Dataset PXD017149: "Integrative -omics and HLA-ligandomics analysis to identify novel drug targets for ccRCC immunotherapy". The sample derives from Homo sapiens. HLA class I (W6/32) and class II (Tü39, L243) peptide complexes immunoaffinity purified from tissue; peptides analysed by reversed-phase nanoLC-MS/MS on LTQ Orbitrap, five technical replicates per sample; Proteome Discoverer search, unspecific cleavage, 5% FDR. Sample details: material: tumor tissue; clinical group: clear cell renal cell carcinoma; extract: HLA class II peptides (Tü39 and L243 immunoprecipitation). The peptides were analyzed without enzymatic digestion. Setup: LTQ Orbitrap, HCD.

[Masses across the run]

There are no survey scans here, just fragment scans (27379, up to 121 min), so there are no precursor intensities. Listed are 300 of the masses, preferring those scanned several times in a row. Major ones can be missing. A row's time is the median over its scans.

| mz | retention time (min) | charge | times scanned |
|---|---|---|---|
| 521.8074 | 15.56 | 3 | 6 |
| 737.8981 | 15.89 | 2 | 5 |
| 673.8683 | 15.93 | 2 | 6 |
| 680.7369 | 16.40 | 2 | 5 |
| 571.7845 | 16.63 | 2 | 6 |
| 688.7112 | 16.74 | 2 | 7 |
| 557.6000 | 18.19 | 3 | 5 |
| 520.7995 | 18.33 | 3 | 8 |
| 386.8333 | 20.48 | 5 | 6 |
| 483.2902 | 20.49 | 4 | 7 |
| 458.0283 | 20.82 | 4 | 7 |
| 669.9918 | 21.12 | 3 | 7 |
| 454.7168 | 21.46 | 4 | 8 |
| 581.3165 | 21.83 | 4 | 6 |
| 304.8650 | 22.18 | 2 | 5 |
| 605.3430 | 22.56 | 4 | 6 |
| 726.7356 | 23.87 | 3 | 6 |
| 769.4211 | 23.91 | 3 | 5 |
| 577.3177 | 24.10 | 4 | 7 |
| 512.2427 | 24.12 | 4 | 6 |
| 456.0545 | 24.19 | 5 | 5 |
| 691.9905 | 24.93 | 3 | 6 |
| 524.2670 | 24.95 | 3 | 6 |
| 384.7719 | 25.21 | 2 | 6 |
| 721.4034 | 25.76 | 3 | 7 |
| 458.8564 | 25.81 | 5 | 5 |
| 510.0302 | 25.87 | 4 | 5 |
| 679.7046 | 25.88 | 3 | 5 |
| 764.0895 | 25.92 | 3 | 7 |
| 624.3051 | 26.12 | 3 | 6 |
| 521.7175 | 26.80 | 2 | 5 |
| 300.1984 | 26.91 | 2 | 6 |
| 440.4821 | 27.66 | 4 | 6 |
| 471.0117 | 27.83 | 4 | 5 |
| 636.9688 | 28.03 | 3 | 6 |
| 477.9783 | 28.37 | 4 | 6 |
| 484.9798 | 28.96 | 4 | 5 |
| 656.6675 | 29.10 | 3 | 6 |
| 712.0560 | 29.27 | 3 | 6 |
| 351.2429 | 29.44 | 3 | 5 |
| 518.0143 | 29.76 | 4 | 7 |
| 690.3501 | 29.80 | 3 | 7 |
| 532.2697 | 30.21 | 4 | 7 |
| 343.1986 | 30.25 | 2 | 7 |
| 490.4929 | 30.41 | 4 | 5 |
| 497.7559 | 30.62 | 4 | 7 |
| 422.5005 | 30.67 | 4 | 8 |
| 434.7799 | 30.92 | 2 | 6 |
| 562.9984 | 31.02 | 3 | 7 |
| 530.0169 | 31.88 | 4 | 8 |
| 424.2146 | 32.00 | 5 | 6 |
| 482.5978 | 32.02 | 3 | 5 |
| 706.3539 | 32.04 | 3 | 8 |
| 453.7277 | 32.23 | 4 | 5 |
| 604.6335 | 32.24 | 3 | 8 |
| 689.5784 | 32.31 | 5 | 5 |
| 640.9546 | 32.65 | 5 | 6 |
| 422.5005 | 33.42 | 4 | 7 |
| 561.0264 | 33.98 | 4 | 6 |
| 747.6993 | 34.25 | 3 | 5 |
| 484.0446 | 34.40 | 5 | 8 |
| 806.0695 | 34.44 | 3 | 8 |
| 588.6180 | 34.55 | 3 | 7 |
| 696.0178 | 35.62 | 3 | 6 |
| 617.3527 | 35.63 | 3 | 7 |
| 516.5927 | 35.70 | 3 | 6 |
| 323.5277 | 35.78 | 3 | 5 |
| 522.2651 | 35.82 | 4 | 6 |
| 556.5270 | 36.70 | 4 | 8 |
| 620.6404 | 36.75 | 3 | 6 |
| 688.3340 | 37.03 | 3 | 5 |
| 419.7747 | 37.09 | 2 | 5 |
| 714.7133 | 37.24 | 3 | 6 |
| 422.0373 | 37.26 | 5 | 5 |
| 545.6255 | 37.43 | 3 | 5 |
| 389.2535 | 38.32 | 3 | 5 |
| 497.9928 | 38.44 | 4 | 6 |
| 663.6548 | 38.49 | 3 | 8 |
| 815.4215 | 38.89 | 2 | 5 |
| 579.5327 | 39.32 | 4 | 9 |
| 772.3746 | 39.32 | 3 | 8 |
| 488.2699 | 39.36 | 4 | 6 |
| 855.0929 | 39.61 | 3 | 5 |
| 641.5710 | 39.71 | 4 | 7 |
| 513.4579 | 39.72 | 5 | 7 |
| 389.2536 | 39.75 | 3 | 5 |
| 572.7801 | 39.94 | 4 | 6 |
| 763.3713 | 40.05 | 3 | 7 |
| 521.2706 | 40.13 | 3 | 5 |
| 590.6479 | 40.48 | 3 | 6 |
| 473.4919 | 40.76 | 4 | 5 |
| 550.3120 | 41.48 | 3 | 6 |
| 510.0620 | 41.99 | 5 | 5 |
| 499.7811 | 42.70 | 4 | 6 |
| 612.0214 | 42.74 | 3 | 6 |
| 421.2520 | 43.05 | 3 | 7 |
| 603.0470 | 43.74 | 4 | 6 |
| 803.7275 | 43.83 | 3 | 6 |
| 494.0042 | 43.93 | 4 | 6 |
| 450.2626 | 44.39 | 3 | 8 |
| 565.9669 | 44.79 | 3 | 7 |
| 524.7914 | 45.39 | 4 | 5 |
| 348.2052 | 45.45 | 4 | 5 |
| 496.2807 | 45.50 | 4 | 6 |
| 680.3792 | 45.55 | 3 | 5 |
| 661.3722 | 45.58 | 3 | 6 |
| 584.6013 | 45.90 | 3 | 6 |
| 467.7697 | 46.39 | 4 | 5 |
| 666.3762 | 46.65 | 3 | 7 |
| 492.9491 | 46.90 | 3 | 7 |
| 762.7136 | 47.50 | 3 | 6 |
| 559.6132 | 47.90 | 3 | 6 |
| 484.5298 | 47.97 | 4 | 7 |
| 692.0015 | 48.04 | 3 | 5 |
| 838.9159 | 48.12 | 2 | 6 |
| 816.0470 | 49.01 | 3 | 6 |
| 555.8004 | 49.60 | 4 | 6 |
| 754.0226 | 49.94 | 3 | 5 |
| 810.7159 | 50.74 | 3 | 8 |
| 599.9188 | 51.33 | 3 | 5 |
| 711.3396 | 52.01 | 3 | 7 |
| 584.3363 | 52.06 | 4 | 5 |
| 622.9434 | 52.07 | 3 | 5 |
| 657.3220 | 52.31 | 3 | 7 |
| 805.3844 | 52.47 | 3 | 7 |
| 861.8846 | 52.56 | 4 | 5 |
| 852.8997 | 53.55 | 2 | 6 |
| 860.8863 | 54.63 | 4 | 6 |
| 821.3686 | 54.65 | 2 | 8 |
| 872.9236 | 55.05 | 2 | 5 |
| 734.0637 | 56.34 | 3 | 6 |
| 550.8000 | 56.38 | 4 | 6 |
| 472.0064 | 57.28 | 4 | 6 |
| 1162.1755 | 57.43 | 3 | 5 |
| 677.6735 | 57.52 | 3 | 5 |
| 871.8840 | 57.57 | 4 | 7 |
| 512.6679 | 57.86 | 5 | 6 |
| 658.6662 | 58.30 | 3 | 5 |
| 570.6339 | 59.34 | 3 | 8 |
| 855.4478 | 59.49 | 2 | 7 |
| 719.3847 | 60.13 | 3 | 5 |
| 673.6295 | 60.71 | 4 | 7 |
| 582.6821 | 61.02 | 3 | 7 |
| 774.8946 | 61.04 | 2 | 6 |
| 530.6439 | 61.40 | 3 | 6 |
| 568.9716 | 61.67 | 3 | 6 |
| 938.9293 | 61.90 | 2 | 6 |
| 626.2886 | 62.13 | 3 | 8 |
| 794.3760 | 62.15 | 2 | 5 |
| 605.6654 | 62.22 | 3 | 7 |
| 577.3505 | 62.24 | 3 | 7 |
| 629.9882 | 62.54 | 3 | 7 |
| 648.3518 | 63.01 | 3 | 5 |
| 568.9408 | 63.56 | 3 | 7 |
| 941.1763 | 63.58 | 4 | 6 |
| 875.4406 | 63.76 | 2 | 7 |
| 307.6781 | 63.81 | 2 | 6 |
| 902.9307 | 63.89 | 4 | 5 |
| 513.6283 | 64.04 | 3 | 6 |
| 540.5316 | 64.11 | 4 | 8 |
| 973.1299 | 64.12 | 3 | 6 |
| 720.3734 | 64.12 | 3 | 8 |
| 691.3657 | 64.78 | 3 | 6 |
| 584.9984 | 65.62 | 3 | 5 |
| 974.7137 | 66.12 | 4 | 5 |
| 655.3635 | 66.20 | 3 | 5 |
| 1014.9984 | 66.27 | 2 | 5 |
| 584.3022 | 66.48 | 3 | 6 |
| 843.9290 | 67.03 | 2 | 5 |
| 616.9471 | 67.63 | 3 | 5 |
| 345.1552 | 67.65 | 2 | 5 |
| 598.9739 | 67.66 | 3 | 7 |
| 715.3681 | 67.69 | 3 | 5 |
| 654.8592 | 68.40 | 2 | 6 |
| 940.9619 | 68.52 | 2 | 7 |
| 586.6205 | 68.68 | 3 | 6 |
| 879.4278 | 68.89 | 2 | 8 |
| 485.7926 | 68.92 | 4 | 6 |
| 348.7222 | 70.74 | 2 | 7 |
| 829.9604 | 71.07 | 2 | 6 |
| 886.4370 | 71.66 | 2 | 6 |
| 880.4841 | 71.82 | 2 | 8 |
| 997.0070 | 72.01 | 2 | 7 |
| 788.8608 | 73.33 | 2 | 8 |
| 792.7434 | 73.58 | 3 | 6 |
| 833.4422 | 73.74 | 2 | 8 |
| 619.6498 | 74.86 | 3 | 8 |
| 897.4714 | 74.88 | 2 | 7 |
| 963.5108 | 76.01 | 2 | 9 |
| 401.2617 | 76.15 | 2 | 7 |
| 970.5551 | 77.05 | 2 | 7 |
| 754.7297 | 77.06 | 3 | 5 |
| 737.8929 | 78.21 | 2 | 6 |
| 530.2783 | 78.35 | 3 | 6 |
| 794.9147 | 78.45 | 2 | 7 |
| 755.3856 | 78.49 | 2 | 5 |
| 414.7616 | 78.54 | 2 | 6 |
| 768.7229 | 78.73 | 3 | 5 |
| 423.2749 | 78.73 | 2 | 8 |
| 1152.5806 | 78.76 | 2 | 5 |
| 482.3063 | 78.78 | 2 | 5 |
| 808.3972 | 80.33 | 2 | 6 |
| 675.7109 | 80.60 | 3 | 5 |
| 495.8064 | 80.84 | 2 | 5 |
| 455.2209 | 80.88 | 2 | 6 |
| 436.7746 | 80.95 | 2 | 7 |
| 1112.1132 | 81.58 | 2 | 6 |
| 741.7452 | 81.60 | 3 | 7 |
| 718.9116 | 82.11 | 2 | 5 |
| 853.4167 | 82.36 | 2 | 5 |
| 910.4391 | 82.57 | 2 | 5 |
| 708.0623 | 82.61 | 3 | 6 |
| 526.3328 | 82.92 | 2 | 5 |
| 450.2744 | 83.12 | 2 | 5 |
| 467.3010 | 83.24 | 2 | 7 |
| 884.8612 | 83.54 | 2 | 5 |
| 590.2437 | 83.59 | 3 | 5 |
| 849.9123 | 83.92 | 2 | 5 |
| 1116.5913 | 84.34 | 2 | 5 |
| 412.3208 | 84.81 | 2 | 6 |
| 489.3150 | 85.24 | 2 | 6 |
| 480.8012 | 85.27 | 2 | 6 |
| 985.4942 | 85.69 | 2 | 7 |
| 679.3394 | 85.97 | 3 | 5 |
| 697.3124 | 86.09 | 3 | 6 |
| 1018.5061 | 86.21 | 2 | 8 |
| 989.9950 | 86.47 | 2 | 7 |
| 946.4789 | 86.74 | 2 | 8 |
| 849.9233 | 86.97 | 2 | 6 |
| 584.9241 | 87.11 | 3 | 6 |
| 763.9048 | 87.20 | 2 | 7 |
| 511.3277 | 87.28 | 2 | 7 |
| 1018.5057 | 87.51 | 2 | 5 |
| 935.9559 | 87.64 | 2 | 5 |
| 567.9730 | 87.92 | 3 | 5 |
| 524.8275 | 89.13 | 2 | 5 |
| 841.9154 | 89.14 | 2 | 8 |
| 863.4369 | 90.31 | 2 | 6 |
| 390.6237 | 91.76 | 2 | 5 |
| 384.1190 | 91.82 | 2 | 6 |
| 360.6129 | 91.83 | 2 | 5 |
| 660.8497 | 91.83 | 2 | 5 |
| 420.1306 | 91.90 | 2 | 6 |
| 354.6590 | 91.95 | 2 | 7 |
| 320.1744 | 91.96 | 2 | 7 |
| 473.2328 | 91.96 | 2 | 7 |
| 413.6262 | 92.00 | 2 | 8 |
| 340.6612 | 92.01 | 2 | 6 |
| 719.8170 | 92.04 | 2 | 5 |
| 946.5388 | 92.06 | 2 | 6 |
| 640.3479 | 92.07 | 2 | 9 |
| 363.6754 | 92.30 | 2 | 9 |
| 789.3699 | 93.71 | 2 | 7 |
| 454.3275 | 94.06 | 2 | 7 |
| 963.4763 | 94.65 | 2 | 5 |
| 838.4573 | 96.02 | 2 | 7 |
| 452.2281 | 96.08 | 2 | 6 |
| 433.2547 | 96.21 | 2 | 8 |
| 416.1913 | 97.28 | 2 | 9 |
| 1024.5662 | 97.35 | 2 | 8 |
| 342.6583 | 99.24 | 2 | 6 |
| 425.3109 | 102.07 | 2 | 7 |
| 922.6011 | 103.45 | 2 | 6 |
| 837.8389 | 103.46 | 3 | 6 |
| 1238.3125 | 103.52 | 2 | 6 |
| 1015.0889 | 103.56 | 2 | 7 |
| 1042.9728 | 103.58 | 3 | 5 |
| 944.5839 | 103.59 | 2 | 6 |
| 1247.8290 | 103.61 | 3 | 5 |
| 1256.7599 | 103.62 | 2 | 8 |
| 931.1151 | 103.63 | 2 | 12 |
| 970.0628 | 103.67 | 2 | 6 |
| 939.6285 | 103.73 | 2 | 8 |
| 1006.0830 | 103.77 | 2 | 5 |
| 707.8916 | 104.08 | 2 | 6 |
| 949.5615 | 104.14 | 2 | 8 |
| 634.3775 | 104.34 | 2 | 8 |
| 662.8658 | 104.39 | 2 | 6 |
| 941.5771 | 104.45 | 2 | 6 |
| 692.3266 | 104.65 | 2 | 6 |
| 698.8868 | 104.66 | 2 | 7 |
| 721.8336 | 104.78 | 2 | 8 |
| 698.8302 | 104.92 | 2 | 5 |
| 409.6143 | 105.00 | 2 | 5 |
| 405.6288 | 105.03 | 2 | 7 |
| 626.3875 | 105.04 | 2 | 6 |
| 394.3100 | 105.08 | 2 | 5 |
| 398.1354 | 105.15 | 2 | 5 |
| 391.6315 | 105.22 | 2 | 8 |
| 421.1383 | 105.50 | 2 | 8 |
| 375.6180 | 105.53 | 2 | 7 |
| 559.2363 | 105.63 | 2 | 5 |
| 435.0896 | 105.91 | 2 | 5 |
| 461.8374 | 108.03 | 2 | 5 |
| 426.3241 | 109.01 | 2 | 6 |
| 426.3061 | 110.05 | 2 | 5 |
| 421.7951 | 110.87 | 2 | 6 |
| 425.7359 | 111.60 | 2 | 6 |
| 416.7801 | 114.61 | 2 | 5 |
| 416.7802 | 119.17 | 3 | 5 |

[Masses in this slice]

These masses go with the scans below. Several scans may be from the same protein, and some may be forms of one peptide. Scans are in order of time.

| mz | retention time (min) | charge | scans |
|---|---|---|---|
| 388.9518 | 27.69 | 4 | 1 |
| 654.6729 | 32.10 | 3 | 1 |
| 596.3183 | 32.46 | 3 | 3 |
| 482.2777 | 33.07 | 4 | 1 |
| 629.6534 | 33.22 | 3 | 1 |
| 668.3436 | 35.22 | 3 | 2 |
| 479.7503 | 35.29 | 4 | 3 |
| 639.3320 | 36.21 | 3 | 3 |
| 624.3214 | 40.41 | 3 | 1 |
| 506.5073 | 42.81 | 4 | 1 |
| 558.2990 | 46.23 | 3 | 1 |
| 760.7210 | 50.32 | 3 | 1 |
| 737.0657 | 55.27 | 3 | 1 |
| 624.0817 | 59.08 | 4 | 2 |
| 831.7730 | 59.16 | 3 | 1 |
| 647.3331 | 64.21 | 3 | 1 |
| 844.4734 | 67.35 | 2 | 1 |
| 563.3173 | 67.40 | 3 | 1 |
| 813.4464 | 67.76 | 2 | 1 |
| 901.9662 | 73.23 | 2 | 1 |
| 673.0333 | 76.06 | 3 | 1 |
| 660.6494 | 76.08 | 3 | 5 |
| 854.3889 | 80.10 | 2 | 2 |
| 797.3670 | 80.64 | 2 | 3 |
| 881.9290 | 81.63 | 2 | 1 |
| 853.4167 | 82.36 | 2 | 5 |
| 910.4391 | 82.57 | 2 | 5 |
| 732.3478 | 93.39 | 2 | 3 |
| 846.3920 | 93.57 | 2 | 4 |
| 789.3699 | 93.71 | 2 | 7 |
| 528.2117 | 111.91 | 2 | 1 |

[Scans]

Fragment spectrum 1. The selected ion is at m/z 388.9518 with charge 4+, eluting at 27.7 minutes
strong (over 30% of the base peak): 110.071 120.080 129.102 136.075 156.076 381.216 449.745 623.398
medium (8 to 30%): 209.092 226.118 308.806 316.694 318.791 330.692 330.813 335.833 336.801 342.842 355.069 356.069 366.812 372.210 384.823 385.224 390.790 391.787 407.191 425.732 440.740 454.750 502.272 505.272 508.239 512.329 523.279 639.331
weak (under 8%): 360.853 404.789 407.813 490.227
Suggested sequence: DKYTFELSRRTH
Confidence in the match: probable, 90%
Annotation: 156.076 y1+; 385.224 y6++; 449.745 y7++; 523.279 y8++; 407.191 b3+; 508.239 b4+; 639.331 y5-NH3+; 440.740 y7-H2O++; 226.118 b2-H2O+; 490.227 b4-H2O+; 110.071 H immonium; 120.080 F immonium; 136.075 Y immonium

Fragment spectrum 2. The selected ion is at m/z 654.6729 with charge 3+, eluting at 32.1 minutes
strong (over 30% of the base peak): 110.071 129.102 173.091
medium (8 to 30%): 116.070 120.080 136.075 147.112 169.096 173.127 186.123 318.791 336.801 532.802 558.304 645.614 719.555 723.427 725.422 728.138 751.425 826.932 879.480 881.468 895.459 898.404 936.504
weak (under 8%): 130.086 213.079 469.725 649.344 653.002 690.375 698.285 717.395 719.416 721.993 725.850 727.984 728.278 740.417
Suggested sequence: YGRKFVQGKSIDVACHPG
Confidence in the match: probable, 90%
Annotation: 173.091 y2+; 698.285 y7+; 898.404 y9+; 751.425 b6+; 879.480 b7+; 936.504 b8+; 532.802 b9++; 690.375 b12++; 826.932 b15++; 895.459 b16++; 723.427 a6+; 186.123 int. GK; 110.071 H immonium; 120.080 F immonium; 136.075 Y immonium

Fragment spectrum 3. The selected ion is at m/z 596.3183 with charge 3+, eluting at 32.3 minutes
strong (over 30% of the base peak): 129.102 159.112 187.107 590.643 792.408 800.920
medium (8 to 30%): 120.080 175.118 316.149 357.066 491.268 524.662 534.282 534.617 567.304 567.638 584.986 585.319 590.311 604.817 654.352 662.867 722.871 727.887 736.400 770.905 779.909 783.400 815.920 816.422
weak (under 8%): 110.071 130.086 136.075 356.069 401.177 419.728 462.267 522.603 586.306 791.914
Suggested sequence: SVEFVCKRGYRLSSR
Confidence in the match: probable, 90%
Annotation: 175.118 y1+; 462.267 y4+; 419.728 y7++; 662.867 y11++; 736.400 y12++; 491.268 y12+++; 800.920 y13++; 534.282 y13+++; 567.304 y14+++; 187.107 b2+; 316.149 b3+; 604.817 y10-NH3++; 654.352 y11-NH3++; 727.887 y12-NH3++; 791.914 y13-H2O++; 792.408 y13-NH3++; 159.112 a2+; 590.311 precursor-H2O+++; 590.643 precursor-NH3+++; 120.080 F immonium; 136.075 Y immonium; 534.617 y13+++ isotope; 567.638 y14+++ isotope

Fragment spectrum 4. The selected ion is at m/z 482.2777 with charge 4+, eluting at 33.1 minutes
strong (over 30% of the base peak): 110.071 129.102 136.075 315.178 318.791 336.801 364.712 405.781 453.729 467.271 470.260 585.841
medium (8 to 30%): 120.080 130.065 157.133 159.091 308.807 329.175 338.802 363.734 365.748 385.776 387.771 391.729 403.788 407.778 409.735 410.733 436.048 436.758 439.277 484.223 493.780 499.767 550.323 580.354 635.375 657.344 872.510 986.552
Suggested sequence: RKGEWVALNPLRKCQK
Confidence in the match: probable, 90%
Annotation: 872.510 y7+; 436.758 y7++; 986.552 y8+; 493.780 y8++; 550.323 y9++; 585.841 y10++; 635.375 y11++; 657.344 b5+; 329.175 b5++; 129.102 y1-H2O+; 159.091 W immonium

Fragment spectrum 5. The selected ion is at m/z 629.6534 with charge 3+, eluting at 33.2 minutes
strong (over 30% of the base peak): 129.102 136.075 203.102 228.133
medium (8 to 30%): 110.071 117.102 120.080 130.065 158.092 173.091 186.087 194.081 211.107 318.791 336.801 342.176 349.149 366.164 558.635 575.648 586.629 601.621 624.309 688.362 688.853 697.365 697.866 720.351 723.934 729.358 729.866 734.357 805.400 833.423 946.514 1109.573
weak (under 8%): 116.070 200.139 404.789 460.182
Suggested sequence: VQNAYIVSRQM(ox)SKYPS
Confidence in the match: probable, 90%
Annotation: 203.102 y2+; 366.164 y3+; 228.133 b2+; 342.176 b3+; 729.358 y12-NH3++; 211.107 b2-NH3+; 200.139 a2+; 349.149 int. NAY; 136.075 Y immonium; 729.866 y12-NH3++ isotope

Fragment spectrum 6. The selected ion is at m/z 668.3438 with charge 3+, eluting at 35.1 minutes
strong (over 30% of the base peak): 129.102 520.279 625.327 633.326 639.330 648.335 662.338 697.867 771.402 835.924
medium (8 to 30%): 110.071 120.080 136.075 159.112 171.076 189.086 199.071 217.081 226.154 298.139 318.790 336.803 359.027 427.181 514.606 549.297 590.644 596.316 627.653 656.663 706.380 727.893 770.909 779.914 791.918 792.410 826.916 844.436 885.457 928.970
Suggested sequence: ESVEFVCKRGYRLSSRS
Confidence in the match: probable, 90%
Annotation: 549.297 y5+; 706.380 y12++; 779.914 y13++; 844.436 y14++; 596.316 y15+++; 625.327 y16+++; 217.081 b2+; 648.335 y11-NH3++; 697.867 y12-NH3++; 770.909 y13-H2O++; 771.402 y13-NH3++; 835.924 y14-NH3++; 885.457 y15-NH3++; 928.970 y16-NH3++; 199.071 b2-H2O+; 298.139 b3-H2O+; 427.181 b4-H2O+; 189.086 a2+; 662.338 precursor-H2O+++; 120.080 F immonium; 136.075 Y immonium

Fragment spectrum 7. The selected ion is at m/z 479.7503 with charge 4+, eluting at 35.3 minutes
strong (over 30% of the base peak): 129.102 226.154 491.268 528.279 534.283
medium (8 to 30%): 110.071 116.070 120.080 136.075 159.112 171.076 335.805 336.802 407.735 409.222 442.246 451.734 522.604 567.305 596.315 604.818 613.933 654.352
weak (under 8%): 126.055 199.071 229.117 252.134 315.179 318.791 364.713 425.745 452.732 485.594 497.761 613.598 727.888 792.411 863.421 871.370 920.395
Compared with scan 3, the neutral mass is about 129.04 Da heavier. Recurring here: scan 3's y12+++, y13+++ and y14+++.
Suggested sequence: ESVEFVCKRGYRLSSR
Confidence in the match: probable, 90%
Annotation: 409.222 y10+++; 442.246 y11+++; 491.268 y12+++; 534.283 y13+++; 567.305 y14+++; 596.315 y15+++; 604.818 y10-NH3++; 654.352 y11-NH3++; 727.888 y12-NH3++; 792.411 y13-NH3++; 199.071 b2-H2O+; 229.117 int. VE; 120.080 F immonium; 136.075 Y immonium

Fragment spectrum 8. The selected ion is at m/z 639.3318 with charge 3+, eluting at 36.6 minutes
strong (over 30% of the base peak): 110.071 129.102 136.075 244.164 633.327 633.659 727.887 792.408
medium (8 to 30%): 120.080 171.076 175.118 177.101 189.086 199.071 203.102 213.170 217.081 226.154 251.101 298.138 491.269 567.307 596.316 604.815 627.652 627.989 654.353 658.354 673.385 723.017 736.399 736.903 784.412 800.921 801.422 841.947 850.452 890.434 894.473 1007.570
Relative to scan 6, the neutral mass is about 87.04 Da lighter. The peaks in common include that scan's b2+. Moved by the same mass, divided by the ion's charge: that scan's y13++ to 736.399 (y12++ here), y14++ to 800.921 (y13++ here), y15+++ to 567.307 (y14+++ here), y16+++ to 596.316 (y15+++ here).
Suggested sequence: ESVEFVCKRGYRLSSR
Confidence in the match: probable, 90%
Annotation: 175.118 y1+; 736.399 y12++; 800.921 y13++; 850.452 y14++; 567.307 y14+++; 596.316 y15+++; 217.081 b2+; 604.815 y10-NH3++; 654.353 y11-NH3++; 727.887 y12-NH3++; 792.408 y13-NH3++; 841.947 y14-NH3++; 199.071 b2-H2O+; 298.138 b3-H2O+; 189.086 a2+; 633.327 precursor-H2O+++; 633.659 precursor-NH3+++; 120.080 F immonium; 136.075 Y immonium; 736.903 y12++ isotope; 801.422 y13++ isotope

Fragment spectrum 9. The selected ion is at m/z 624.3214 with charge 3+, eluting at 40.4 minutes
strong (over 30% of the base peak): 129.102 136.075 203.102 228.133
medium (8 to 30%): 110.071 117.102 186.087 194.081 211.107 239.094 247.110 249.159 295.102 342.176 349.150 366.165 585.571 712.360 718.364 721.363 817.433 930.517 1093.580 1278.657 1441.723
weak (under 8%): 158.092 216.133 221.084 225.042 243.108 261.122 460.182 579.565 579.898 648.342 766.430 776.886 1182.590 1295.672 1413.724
Relative to scan 5, the neutral mass is about 16.00 Da lighter. The peaks in common include that scan's b2+, b3+, y2+ and y3+.
Suggested sequence: VQNAYIVSRQMSKYPS
Confidence in the match: probable, 90%
Annotation: 203.102 y2+; 366.165 y3+; 1182.590 y10+; 1295.672 y11+; 648.342 y11++; 228.133 b2+; 342.176 b3+; 1278.657 y11-NH3+; 721.363 y12-NH3++; 211.107 b2-NH3+; 158.092 int. NA-CO; 186.087 int. NA; 216.133 int. SK; 243.108 int. QN; 261.122 int. YP; 349.150 int. NAY; 136.075 Y immonium

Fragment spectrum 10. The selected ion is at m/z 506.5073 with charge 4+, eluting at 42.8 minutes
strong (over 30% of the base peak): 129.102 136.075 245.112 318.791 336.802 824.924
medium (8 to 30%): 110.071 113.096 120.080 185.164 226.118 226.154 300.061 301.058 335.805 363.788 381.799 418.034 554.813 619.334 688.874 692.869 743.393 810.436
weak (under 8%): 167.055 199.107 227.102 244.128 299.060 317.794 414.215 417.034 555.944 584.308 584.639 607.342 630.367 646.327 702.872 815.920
Suggested sequence: MDKYTFELSRRTHLPE
Confidence in the match: probable, 90%
Annotation: 245.112 y2+; 554.813 y9++; 619.334 y10++; 692.869 y11++; 743.393 y12++; 824.924 y13++; 555.944 b13+++; 227.102 y2-H2O+; 815.920 y13-H2O++; 110.071 H immonium; 120.080 F immonium; 136.075 Y immonium

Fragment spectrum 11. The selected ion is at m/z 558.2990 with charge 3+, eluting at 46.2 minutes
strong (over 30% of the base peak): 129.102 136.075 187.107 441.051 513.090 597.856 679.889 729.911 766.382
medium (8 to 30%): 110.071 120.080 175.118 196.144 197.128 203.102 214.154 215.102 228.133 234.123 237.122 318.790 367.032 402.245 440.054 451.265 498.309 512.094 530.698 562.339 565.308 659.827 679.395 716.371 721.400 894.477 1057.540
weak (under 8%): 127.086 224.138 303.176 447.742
Suggested sequence: QIINFYKSNYVQR
Confidence in the match: secure, 99%
Annotation: 175.118 y1+; 303.176 y2+; 402.245 y3+; 565.308 y4+; 766.382 y6+; 894.477 y7+; 447.742 y7++; 1057.540 y8+; 659.827 y10++; 716.371 y11++; 224.138 b2-H2O+; 451.265 b4-H2O+; 214.154 a2+; 120.080 F immonium; 136.075 Y immonium

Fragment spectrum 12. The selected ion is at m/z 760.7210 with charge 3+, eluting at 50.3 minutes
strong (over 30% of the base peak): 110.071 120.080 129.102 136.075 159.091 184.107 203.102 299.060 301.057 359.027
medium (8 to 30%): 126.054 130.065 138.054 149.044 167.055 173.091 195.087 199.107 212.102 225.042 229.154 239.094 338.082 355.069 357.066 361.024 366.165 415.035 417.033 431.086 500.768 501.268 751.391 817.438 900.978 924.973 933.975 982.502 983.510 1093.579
Suggested sequence: NPPTVQNAYIVSRQMSKYPS
Confidence in the match: uncertain, 60%
Annotation: 203.102 y2+; 366.165 y3+; 212.102 b2+; 184.107 a2+; 136.075 Y immonium

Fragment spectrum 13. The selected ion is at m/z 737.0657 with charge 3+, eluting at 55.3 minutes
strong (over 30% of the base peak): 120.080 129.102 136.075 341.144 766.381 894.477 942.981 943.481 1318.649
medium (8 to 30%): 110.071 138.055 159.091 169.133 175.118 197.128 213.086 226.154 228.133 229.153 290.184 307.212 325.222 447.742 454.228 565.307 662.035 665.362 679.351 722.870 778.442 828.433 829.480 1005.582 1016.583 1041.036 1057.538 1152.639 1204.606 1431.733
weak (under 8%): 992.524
Compared with scan 11, the neutral mass is about 536.30 Da heavier. The peaks in common include scan 11's y1+, y4+, y6+, y7+, y7++ and y8+.
Suggested sequence: KPVPDQIINFYKSNYVQR
Confidence in the match: secure, 99%
Annotation: 175.118 y1+; 565.307 y4+; 679.351 y5+; 766.381 y6+; 894.477 y7+; 447.742 y7++; 1057.538 y8+; 1204.606 y9+; 1318.649 y10+; 1431.733 y11+; 942.981 y15++; 992.524 y16++; 1041.036 y17++; 226.154 b2+; 325.222 b3+; 665.362 b6+; 778.442 b7+; 1152.639 b10+; 828.433 y13-NH3++; 307.212 b3-H2O+; 169.133 int. PV-CO; 197.128 int. PV; 213.086 int. PD; 228.133 int. IN; 341.144 int. PDQ; 454.228 int. PDQI; 120.080 F immonium; 136.075 Y immonium; 943.481 y15++ isotope

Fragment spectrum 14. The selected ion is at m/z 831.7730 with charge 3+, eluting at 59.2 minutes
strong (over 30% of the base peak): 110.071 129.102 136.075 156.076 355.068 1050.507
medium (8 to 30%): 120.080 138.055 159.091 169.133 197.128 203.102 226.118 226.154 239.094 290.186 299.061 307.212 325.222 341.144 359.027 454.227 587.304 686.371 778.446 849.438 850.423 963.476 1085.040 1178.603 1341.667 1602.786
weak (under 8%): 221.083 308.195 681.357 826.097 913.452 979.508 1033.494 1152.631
Against scan 13, this peptide measures about 284.12 Da heavier. Shared peaks include that scan's b2+, b3+, b7+ and b10+. Shifted by that mass: that scan's y4+ to 849.438 (y6+ here), y5+ to 963.476 (y7+ here), y6+ to 1050.507 (y8+ here), y7+ to 1178.603 (y9+ here), y8+ to 1341.667 (y10+ here).
Suggested sequence: KPVPDQIINFYKSNYVQRFH
Confidence in the match: secure, 99%
Annotation: 156.076 y1+; 587.304 y4+; 686.371 y5+; 849.438 y6+; 963.476 y7+; 1050.507 y8+; 1178.603 y9+; 1341.667 y10+; 1602.786 y12+; 1085.040 y17++; 226.154 b2+; 325.222 b3+; 778.446 b7+; 1152.631 b10+; 307.212 b3-H2O+; 308.195 b3-NH3+; 826.097 precursor-NH3+++; 169.133 int. PV-CO; 197.128 int. PV; 341.144 int. PDQ; 454.227 int. PDQI; 681.357 int. PDQIIN; 110.071 H immonium; 120.080 F immonium; 136.075 Y immonium

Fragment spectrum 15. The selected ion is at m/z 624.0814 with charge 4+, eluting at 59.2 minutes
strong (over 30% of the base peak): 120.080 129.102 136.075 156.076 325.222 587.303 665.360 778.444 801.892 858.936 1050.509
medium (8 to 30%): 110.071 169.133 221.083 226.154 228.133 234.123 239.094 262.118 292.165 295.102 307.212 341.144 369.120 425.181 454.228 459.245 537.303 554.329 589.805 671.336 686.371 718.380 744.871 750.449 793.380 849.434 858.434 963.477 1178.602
The same neutral mass as scan 14, at another charge and at about the same time. Recurring here: that scan's b7+, y1+, y4+, y5+, y6+, y7+, y8+ and y9+.
Suggested sequence: KPVPDQIINFYKSNYVQRFH
Confidence in the match: secure, 99%
Annotation: 156.076 y1+; 459.245 y3+; 587.303 y4+; 686.371 y5+; 849.434 y6+; 963.477 y7+; 1050.509 y8+; 1178.602 y9+; 589.805 y9++; 671.336 y10++; 744.871 y11++; 801.892 y12++; 858.434 y13++; 226.154 b2+; 325.222 b3+; 537.303 b5+; 665.360 b6+; 778.444 b7+; 793.380 y12-NH3++; 307.212 b3-H2O+; 750.449 a7+; 228.133 int. IN; 234.123 int. NF-CO; 262.118 int. NF; 292.165 int. YK; 341.144 int. PDQ; 425.181 int. NFY; 454.228 int. PDQI; 110.071 H immonium; 120.080 F immonium; 136.075 Y immonium; 858.936 y13++ isotope

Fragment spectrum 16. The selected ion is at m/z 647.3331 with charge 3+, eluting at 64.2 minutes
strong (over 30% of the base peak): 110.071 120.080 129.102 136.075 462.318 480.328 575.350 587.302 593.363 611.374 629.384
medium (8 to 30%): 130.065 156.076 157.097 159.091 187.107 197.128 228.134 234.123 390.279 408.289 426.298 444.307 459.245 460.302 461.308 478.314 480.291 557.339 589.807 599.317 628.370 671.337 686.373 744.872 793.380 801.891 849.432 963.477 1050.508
Compared with scan 15, this peptide measures about 553.32 Da lighter. The peaks in common include scan 15's y5+, y6+, y7+, y8+, y9++, y10++, y11++ and y12++.
Suggested sequence: (pyro)-QIINFYKSNYVQRFH
Confidence in the match: secure, 99%
Annotation: 156.076 y1+; 459.245 y3+; 587.302 y4+; 686.373 y5+; 849.432 y6+; 963.477 y7+; 1050.508 y8+; 589.807 y9++; 671.337 y10++; 744.872 y11++; 801.891 y12++; 599.317 b5+; 793.380 y12-NH3++; 197.128 a2+; 228.134 int. IN; 110.071 H immonium; 120.080 F immonium; 136.075 Y immonium

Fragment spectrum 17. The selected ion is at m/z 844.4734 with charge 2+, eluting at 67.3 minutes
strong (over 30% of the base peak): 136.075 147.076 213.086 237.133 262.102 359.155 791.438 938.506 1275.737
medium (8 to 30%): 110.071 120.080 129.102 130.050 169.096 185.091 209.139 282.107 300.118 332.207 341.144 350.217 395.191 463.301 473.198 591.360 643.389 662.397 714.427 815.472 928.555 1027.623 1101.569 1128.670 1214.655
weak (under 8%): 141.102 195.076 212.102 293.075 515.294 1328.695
Suggested sequence: DPSIFTVLTAKSVRPG
Confidence in the match: secure, 99%
Annotation: 515.294 y5+; 643.389 y6+; 714.427 y7+; 815.472 y8+; 928.555 y9+; 1027.623 y10+; 1128.670 y11+; 1275.737 y12+; 213.086 b2+; 300.118 b3+; 195.076 b2-H2O+; 282.107 b3-H2O+; 395.191 b4-H2O+; 185.091 a2+; 120.080 F immonium
Looks chimeric with: HVIIQAEFYLNPDQ, 2+, precursor 843.93. Ions: 147.076 y1+; 237.133 b2+; 262.102 y2+; 350.217 b3+; 359.155 y3+; 463.301 b4+; 473.198 y4+; 591.360 b5+; 662.397 b6+; 791.438 b7+; 938.506 b8+; 1101.569 b9+; 1214.655 b10+; 1328.695 b11+

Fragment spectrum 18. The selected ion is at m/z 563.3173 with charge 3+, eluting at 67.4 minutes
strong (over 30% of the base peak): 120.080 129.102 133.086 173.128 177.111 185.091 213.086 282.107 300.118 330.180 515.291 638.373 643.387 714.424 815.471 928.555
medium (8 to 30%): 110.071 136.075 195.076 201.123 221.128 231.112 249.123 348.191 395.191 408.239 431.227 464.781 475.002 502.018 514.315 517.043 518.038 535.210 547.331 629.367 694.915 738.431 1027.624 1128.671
The same neutral mass as scan 17, in a different charge state and at about the same time. Shared peaks include scan 17's b3+, y5+, y6+, y7+, y8+, y9+, y10+ and y11+.
Suggested sequence: DPSIFTVLTAKSVRPG
Confidence in the match: secure, 99%
Annotation: 515.291 y5+; 643.387 y6+; 714.424 y7+; 815.471 y8+; 408.239 y8++; 928.555 y9+; 464.781 y9++; 1027.624 y10+; 514.315 y10++; 1128.671 y11+; 638.373 y12++; 694.915 y13++; 738.431 y14++; 213.086 b2+; 300.118 b3+; 629.367 y12-H2O++; 195.076 b2-H2O+; 282.107 b3-H2O+; 395.191 b4-H2O+; 185.091 a2+; 173.128 int. SI-CO; 201.123 int. SI; 221.128 int. FT-CO; 231.112 int. FT-H2O; 249.123 int. FT; 330.180 int. SIF-H2O; 348.191 int. SIF; 120.080 F immonium

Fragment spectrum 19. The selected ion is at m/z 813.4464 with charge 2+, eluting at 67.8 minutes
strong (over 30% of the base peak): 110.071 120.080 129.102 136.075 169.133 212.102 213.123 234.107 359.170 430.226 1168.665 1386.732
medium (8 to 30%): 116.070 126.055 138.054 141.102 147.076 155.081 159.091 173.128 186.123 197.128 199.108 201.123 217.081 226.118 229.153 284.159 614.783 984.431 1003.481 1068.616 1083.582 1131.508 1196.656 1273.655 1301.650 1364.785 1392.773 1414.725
Suggested sequence: TVEDIAARLNIPVSQ
Confidence in the match: probable, 90%
Annotation: 147.076 y1+; 234.107 y2+; 430.226 y4+; 1068.616 y10+; 201.123 b2+; 1083.582 b10+; 1196.656 b11+; 1392.773 b13+; 217.081 y2-NH3+; 173.128 a2+; 1168.665 a11+; 1364.785 a13+; 284.159 int. PVS

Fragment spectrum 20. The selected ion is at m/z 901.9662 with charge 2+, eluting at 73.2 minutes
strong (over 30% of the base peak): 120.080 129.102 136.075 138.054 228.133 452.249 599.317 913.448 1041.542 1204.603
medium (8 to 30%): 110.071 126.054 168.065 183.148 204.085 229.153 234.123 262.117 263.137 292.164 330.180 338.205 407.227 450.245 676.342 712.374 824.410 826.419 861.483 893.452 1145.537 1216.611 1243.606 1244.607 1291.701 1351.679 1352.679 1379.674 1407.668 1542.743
Relative to scan 16, the neutral mass is about 137.06 Da lighter. Shared peaks include scan 16's b5+. Shifted by that mass, divided by the ion's charge: scan 16's y4+ to 450.245 (y3+ here), y6+ to 712.374 (y5+ here), y7+ to 826.419 (y6+ here), y8+ to 913.448 (y7+ here), y11++ to 676.342 (y10++ here).
Suggested sequence: (pyro)-QIINFYKSNYVQRF
Confidence in the match: secure, 99%
Annotation: 450.245 y3+; 712.374 y5+; 826.419 y6+; 913.448 y7+; 1041.542 y8+; 1204.603 y9+; 1351.679 y10+; 676.342 y10++; 338.205 b3+; 452.249 b4+; 599.317 b5+; 893.452 precursor-NH3++; 228.133 int. IN; 234.123 int. NF-CO; 262.117 int. NF; 263.137 int. YV; 292.164 int. YK; 120.080 F immonium; 136.075 Y immonium; 1352.679 y10+ isotope

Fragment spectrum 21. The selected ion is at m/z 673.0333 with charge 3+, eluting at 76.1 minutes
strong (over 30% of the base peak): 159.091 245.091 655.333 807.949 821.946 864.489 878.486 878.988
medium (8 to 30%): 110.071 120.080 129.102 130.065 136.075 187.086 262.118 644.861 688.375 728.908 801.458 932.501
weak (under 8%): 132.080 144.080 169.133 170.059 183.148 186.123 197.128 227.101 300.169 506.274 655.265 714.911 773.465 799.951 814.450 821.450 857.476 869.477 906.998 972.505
Suggested sequence: VPRTYAIMISRPAWLWG
Confidence in the match: secure, 99%
Annotation: 262.118 y2+; 972.505 y8+; 197.128 b2+; 688.375 b6+; 801.458 b7+; 932.501 b8+; 644.861 b11++; 728.908 b13++; 821.946 b14++; 878.486 b15++; 300.169 b5-H2O++; 869.477 b15-H2O++; 169.133 a2+; 773.465 a7+; 136.075 Y immonium; 159.091 W immonium; 878.988 b15++ isotope

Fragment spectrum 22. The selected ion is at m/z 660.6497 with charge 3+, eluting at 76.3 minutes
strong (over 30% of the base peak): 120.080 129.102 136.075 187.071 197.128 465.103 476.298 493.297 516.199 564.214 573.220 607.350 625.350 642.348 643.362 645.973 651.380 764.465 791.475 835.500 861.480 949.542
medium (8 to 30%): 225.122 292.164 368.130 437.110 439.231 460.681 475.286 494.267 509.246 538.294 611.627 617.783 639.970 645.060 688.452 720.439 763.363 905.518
Suggested sequence: none found

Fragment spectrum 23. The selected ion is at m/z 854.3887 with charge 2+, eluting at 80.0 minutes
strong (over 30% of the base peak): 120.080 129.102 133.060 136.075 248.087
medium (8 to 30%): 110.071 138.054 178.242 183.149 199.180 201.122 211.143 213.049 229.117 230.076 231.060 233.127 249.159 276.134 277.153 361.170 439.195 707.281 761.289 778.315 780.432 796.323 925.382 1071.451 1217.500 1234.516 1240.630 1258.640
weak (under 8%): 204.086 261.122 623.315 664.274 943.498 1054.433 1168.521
Suggested sequence: NGGFM(ox)TTAFQYIIDN
Confidence in the match: probable, 90%
Annotation: 133.060 y1+; 248.087 y2+; 361.170 y3+; 796.323 b8+; 1071.451 b10+; 1234.516 b11+; 230.076 y2-H2O+; 231.060 y2-NH3+; 707.281 b7-H2O+; 778.315 b8-H2O+; 925.382 b9-H2O+; 1054.433 b10-NH3+; 201.122 int. ID-CO; 229.117 int. ID; 249.159 int. YI-CO; 276.134 int. FQ; 277.153 int. YI; 439.195 int. FQY; 120.080 F immonium; 136.075 Y immonium

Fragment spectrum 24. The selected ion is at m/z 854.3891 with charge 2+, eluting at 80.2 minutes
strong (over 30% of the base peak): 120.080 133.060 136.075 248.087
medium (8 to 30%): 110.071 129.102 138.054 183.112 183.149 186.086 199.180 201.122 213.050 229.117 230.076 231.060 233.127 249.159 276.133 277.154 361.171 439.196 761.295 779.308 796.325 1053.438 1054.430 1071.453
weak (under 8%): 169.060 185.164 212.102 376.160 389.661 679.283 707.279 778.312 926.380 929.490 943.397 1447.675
The same precursor as scan 23 and at about the same time. The peaks in common include scan 23's b8+, b10+, y1+, y2+ and y3+.
Suggested sequence: NGGFM(ox)TTAFQYIIDN
Confidence in the match: secure, 99%
Annotation: 133.060 y1+; 248.087 y2+; 361.171 y3+; 376.160 b4+; 796.325 b8+; 943.397 b9+; 1071.453 b10+; 230.076 y2-H2O+; 231.060 y2-NH3+; 707.279 b7-H2O+; 778.312 b8-H2O+; 1053.438 b10-H2O+; 1054.430 b10-NH3+; 201.122 int. ID-CO; 229.117 int. ID; 249.159 int. YI-CO; 276.133 int. FQ; 277.154 int. YI; 439.196 int. FQY; 120.080 F immonium; 136.075 Y immonium

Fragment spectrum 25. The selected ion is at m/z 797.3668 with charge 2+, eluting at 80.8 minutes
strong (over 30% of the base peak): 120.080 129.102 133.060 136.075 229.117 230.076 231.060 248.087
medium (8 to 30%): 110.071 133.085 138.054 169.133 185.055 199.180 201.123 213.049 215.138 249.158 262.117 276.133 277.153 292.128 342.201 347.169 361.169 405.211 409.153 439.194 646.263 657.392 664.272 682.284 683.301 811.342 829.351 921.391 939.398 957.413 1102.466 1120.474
Compared with scan 23, this peptide measures about 114.04 Da lighter. Recurring here: scan 23's y1+, y2+ and y3+. Moved by the same mass: scan 23's b8+ to 682.284 (b7+ here), b10+ to 957.413 (b9+ here), b11+ to 1120.474 (b10+ here).
Suggested sequence: GGFM(ox)TTAFQYIIDN
Confidence in the match: secure, 99%
Annotation: 133.060 y1+; 248.087 y2+; 361.169 y3+; 262.117 b3+; 409.153 b4+; 682.284 b7+; 829.351 b8+; 957.413 b9+; 1120.474 b10+; 230.076 y2-H2O+; 231.060 y2-NH3+; 664.272 b7-H2O+; 811.342 b8-H2O+; 939.398 b9-H2O+; 1102.466 b10-H2O+; 201.123 int. ID-CO; 229.117 int. ID; 249.158 int. YI-CO; 276.133 int. FQ; 277.153 int. YI; 292.128 int. QY; 342.201 int. IID; 347.169 int. AFQ; 405.211 int. QYI; 439.194 int. FQY; 120.080 F immonium; 136.075 Y immonium

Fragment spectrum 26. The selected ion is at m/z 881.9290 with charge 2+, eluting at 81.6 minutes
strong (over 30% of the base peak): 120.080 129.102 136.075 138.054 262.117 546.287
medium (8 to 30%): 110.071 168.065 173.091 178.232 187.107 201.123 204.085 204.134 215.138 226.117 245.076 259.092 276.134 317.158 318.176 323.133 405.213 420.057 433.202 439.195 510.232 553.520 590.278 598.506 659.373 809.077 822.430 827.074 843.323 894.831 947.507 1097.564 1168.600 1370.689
Suggested sequence: GGFMTTAFQYIIDNKG
Confidence in the match: secure, 99%
Annotation: 204.134 y2+; 318.176 y3+; 433.202 y4+; 546.287 y5+; 659.373 y6+; 822.430 y7+; 1097.564 y9+; 1168.600 y10+; 1370.689 y12+; 262.117 b3+; 187.107 y2-NH3+; 173.091 int. TA; 276.134 int. FQ; 405.213 int. QYI; 439.195 int. FQY; 510.232 int. AFQY; 120.080 F immonium; 136.075 Y immonium

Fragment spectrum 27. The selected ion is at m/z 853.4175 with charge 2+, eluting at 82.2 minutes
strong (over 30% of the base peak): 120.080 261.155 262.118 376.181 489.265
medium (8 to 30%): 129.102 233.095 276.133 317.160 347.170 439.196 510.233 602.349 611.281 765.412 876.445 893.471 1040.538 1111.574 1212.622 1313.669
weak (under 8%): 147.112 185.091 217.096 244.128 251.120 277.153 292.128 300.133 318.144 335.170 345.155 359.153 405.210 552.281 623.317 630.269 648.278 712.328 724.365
Compared with scan 26, the neutral mass is about 57.02 Da lighter. Recurring here: that scan's b3+. Shifted by that mass: scan 26's y2+ to 147.112 (y1+ here), y3+ to 261.155 (y2+ here), y4+ to 376.181 (y3+ here), y5+ to 489.265 (y4+ here), y6+ to 602.349 (y5+ here).
Suggested sequence: GGFMTTAFQYIIDNK
Confidence in the match: secure, 99%
Annotation: 147.112 y1+; 261.155 y2+; 376.181 y3+; 489.265 y4+; 602.349 y5+; 765.412 y6+; 893.471 y7+; 1040.538 y8+; 1111.574 y9+; 1212.622 y10+; 1313.669 y11+; 262.118 b3+; 129.102 y1-H2O+; 244.128 y2-NH3+; 359.153 y3-NH3+; 876.445 y7-NH3+; 648.278 b7-H2O+; 233.095 int. MT; 276.133 int. FQ; 277.153 int. YI; 292.128 int. QY; 347.170 int. AFQ; 405.210 int. QYI; 439.196 int. FQY; 510.233 int. AFQY; 552.281 int. FQYI; 120.080 F immonium

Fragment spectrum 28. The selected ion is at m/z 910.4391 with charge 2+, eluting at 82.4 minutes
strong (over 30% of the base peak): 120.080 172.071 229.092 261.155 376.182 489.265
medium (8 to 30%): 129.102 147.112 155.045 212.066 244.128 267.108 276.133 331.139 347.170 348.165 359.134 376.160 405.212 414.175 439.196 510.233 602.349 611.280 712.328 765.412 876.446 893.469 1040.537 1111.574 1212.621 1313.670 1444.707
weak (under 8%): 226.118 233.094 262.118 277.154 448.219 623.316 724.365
Against scan 27, this peptide measures about 114.04 Da heavier. Recurring here: that scan's y4+, y5+, y6+, y7+, y8+, y9+, y10+ and y11+. Moved by the same mass: that scan's b3+ to 376.160 (b4+ here).
Suggested sequence: NGGFMTTAFQYIIDNK
Confidence in the match: secure, 99%
Annotation: 147.112 y1+; 261.155 y2+; 376.182 y3+; 489.265 y4+; 602.349 y5+; 765.412 y6+; 893.469 y7+; 1040.537 y8+; 1111.574 y9+; 1212.621 y10+; 1313.670 y11+; 172.071 b2+; 229.092 b3+; 376.160 b4+; 129.102 y1-H2O+; 244.128 y2-NH3+; 876.446 y7-NH3+; 155.045 b2-NH3+; 212.066 b3-NH3+; 359.134 b4-NH3+; 348.165 a4+; 233.094 int. MT; 262.118 int. GGF; 276.133 int. FQ; 277.154 int. YI; 347.170 int. AFQ; 405.212 int. QYI; 439.196 int. FQY; 448.219 int. TAFQ; 510.233 int. AFQY; 120.080 F immonium

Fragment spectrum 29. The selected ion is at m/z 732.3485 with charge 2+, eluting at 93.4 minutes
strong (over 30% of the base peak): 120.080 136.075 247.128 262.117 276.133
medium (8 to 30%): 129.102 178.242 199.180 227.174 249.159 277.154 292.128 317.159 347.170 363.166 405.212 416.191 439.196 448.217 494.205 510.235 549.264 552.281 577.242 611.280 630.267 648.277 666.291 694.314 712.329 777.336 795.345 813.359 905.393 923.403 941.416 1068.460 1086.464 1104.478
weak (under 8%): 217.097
Suggested sequence: GGFMTTAFQYIID
Confidence in the match: secure, 99%
Annotation: 247.128 y2+; 262.117 b3+; 494.205 b5+; 666.291 b7+; 813.359 b8+; 941.416 b9+; 1104.478 b10+; 577.242 b6-H2O+; 648.277 b7-H2O+; 795.345 b8-H2O+; 923.403 b9-H2O+; 1086.464 b10-H2O+; 199.180 int. II-CO; 227.174 int. II; 249.159 int. YI-CO; 276.133 int. FQ; 277.154 int. YI; 292.128 int. QY; 347.170 int. AFQ; 405.212 int. QYI; 439.196 int. FQY; 448.217 int. TAFQ; 510.235 int. AFQY; 552.281 int. FQYI; 120.080 F immonium; 136.075 Y immonium

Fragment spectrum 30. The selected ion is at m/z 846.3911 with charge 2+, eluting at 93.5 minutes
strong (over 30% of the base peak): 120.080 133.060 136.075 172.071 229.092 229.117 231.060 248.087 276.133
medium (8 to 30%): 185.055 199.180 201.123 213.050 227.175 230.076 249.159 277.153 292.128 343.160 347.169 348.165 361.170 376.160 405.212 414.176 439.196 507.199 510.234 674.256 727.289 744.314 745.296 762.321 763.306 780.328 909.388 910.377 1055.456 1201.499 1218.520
Compared with scan 23, this peptide measures about 16.00 Da lighter. Recurring here: that scan's y1+, y2+ and y3+. Moved by the same mass: scan 23's b8+ to 780.328, b10+ to 1055.456, b11+ to 1218.520.
Suggested sequence: NGGFMTTAFQYIIDN
Confidence in the match: secure, 99%
Annotation: 133.060 y1+; 248.087 y2+; 361.170 y3+; 172.071 b2+; 229.092 b3+; 376.160 b4+; 507.199 b5+; 780.328 b8+; 1055.456 b10+; 1218.520 b11+; 230.076 y2-H2O+; 231.060 y2-NH3+; 343.160 y3-H2O+; 762.321 b8-H2O+; 763.306 b8-NH3+; 909.388 b9-H2O+; 910.377 b9-NH3+; 1201.499 b11-NH3+; 348.165 a4+; 199.180 int. II-CO; 201.123 int. ID-CO; 227.175 int. II; 229.117 int. ID; 249.159 int. YI-CO; 276.133 int. FQ; 277.153 int. YI; 292.128 int. QY; 347.169 int. AFQ; 405.212 int. QYI; 439.196 int. FQY; 510.234 int. AFQY; 120.080 F immonium; 136.075 Y immonium

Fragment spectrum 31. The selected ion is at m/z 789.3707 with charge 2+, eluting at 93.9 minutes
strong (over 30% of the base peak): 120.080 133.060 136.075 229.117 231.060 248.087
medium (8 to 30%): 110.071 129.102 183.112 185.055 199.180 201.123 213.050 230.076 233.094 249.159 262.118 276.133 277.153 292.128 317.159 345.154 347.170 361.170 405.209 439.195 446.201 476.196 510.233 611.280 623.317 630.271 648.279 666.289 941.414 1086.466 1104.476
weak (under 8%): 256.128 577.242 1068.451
Against scan 25, this peptide measures about 15.99 Da lighter. Shared peaks include scan 25's b3+, y1+, y2+ and y3+. Shifted by that mass: that scan's b7+ to 666.289, b9+ to 941.414, b10+ to 1104.476.
Suggested sequence: GGFMTTAFQYIIDN
Confidence in the match: secure, 99%
Annotation: 133.060 y1+; 248.087 y2+; 361.170 y3+; 262.118 b3+; 666.289 b7+; 941.414 b9+; 1104.476 b10+; 230.076 y2-H2O+; 231.060 y2-NH3+; 476.196 b5-H2O+; 577.242 b6-H2O+; 648.279 b7-H2O+; 1086.466 b10-H2O+; 201.123 int. ID-CO; 229.117 int. ID; 233.094 int. MT; 249.159 int. YI-CO; 276.133 int. FQ; 277.153 int. YI; 292.128 int. QY; 347.170 int. AFQ; 405.209 int. QYI; 439.195 int. FQY; 510.233 int. AFQY; 120.080 F immonium; 136.075 Y immonium

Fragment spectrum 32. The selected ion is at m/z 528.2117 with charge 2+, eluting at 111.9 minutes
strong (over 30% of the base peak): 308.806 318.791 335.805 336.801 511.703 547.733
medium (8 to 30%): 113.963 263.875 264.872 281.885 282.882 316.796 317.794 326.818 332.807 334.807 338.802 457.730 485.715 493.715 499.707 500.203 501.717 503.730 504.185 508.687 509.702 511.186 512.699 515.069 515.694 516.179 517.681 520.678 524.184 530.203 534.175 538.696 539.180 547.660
Suggested sequence: unknown

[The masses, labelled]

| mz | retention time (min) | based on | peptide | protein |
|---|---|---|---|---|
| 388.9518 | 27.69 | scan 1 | DKYTFELSRRTH | GC |
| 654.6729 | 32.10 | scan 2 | YGRKFVQGKSIDVACHPG | CFH |
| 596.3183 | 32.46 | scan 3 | SVEFVCKRGYRLSSR | CFH |
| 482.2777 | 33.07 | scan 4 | RKGEWVALNPLRKCQK | CFH |
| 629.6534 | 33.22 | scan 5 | VQNAYIVSRQM(ox)SKYPS | CFH |
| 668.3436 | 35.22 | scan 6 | ESVEFVCKRGYRLSSRS | CFH |
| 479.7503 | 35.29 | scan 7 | ESVEFVCKRGYRLSSR | CFH |
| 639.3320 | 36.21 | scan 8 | ESVEFVCKRGYRLSSR | CFH |
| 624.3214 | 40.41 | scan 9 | VQNAYIVSRQMSKYPS | CFH |
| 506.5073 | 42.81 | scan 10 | MDKYTFELSRRTHLPE | GC |
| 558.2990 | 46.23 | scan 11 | QIINFYKSNYVQR | DOCK2 |
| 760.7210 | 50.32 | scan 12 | NPPTVQNAYIVSRQMSKYPS (uncertain) | CFH, if the peptide is right |
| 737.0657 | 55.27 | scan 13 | KPVPDQIINFYKSNYVQR | DOCK2 |
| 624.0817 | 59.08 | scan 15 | KPVPDQIINFYKSNYVQRFH | DOCK2 |
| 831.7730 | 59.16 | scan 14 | KPVPDQIINFYKSNYVQRFH | DOCK2 |
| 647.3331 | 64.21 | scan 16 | (pyro)-QIINFYKSNYVQRFH | DOCK2 |
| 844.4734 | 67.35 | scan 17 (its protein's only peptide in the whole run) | DPSIFTVLTAKSVRPG | HGD (rests on one peptide) |
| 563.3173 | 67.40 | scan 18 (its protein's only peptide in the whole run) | DPSIFTVLTAKSVRPG | HGD (rests on one peptide) |
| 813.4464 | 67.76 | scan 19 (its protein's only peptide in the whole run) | TVEDIAARLNIPVSQ | ATP1A1 (or a close relative) (rests on one peptide) |
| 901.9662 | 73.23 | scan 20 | (pyro)-QIINFYKSNYVQRF | DOCK2 |
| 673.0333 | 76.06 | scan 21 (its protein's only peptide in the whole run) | VPRTYAIMISRPAWLWG | SCRN1 (rests on one peptide) |
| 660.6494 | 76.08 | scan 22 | unassigned | - |
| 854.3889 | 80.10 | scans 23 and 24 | NGGFM(ox)TTAFQYIIDN | CTSS |
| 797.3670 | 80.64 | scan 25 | GGFM(ox)TTAFQYIIDN | CTSS |
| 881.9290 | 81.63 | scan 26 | GGFMTTAFQYIIDNKG | CTSS |
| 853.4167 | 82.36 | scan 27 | GGFMTTAFQYIIDNK | CTSS |
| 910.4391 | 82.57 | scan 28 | NGGFMTTAFQYIIDNK | CTSS |
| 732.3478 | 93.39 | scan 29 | GGFMTTAFQYIID | CTSS |
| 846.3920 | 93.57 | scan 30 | NGGFMTTAFQYIIDN | CTSS |
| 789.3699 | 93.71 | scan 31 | GGFMTTAFQYIIDN | CTSS |
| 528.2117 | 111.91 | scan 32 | unassigned | - |

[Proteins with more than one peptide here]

- Scans 1 and 10: 2 peptides of Vitamin D-binding protein (GC, P02774). These scans cover residues 343-358 of its 474 residues.
- Scans 2, 3, 4, 5, 6, 7, 8 and 9: 6 peptides of Complement factor H (CFH, P08603). These scans cover residues 67-82, 402-419, 1054-1069 and 1195-1211 of its 1231 residues. Scan 12 may belong here too.
- Scans 11, 13, 14, 15, 16 and 20: 5 peptides of Dedicator of cytokinesis protein 2 (DOCK2, Q92608). These scans cover residues 1424-1443 of its 1830 residues.
- Scans 23, 24, 25, 26, 27, 28, 29, 30 and 31: 6 peptides of Cathepsin S (CTSS, P25774). These scans cover residues 181-197 of its 331 residues.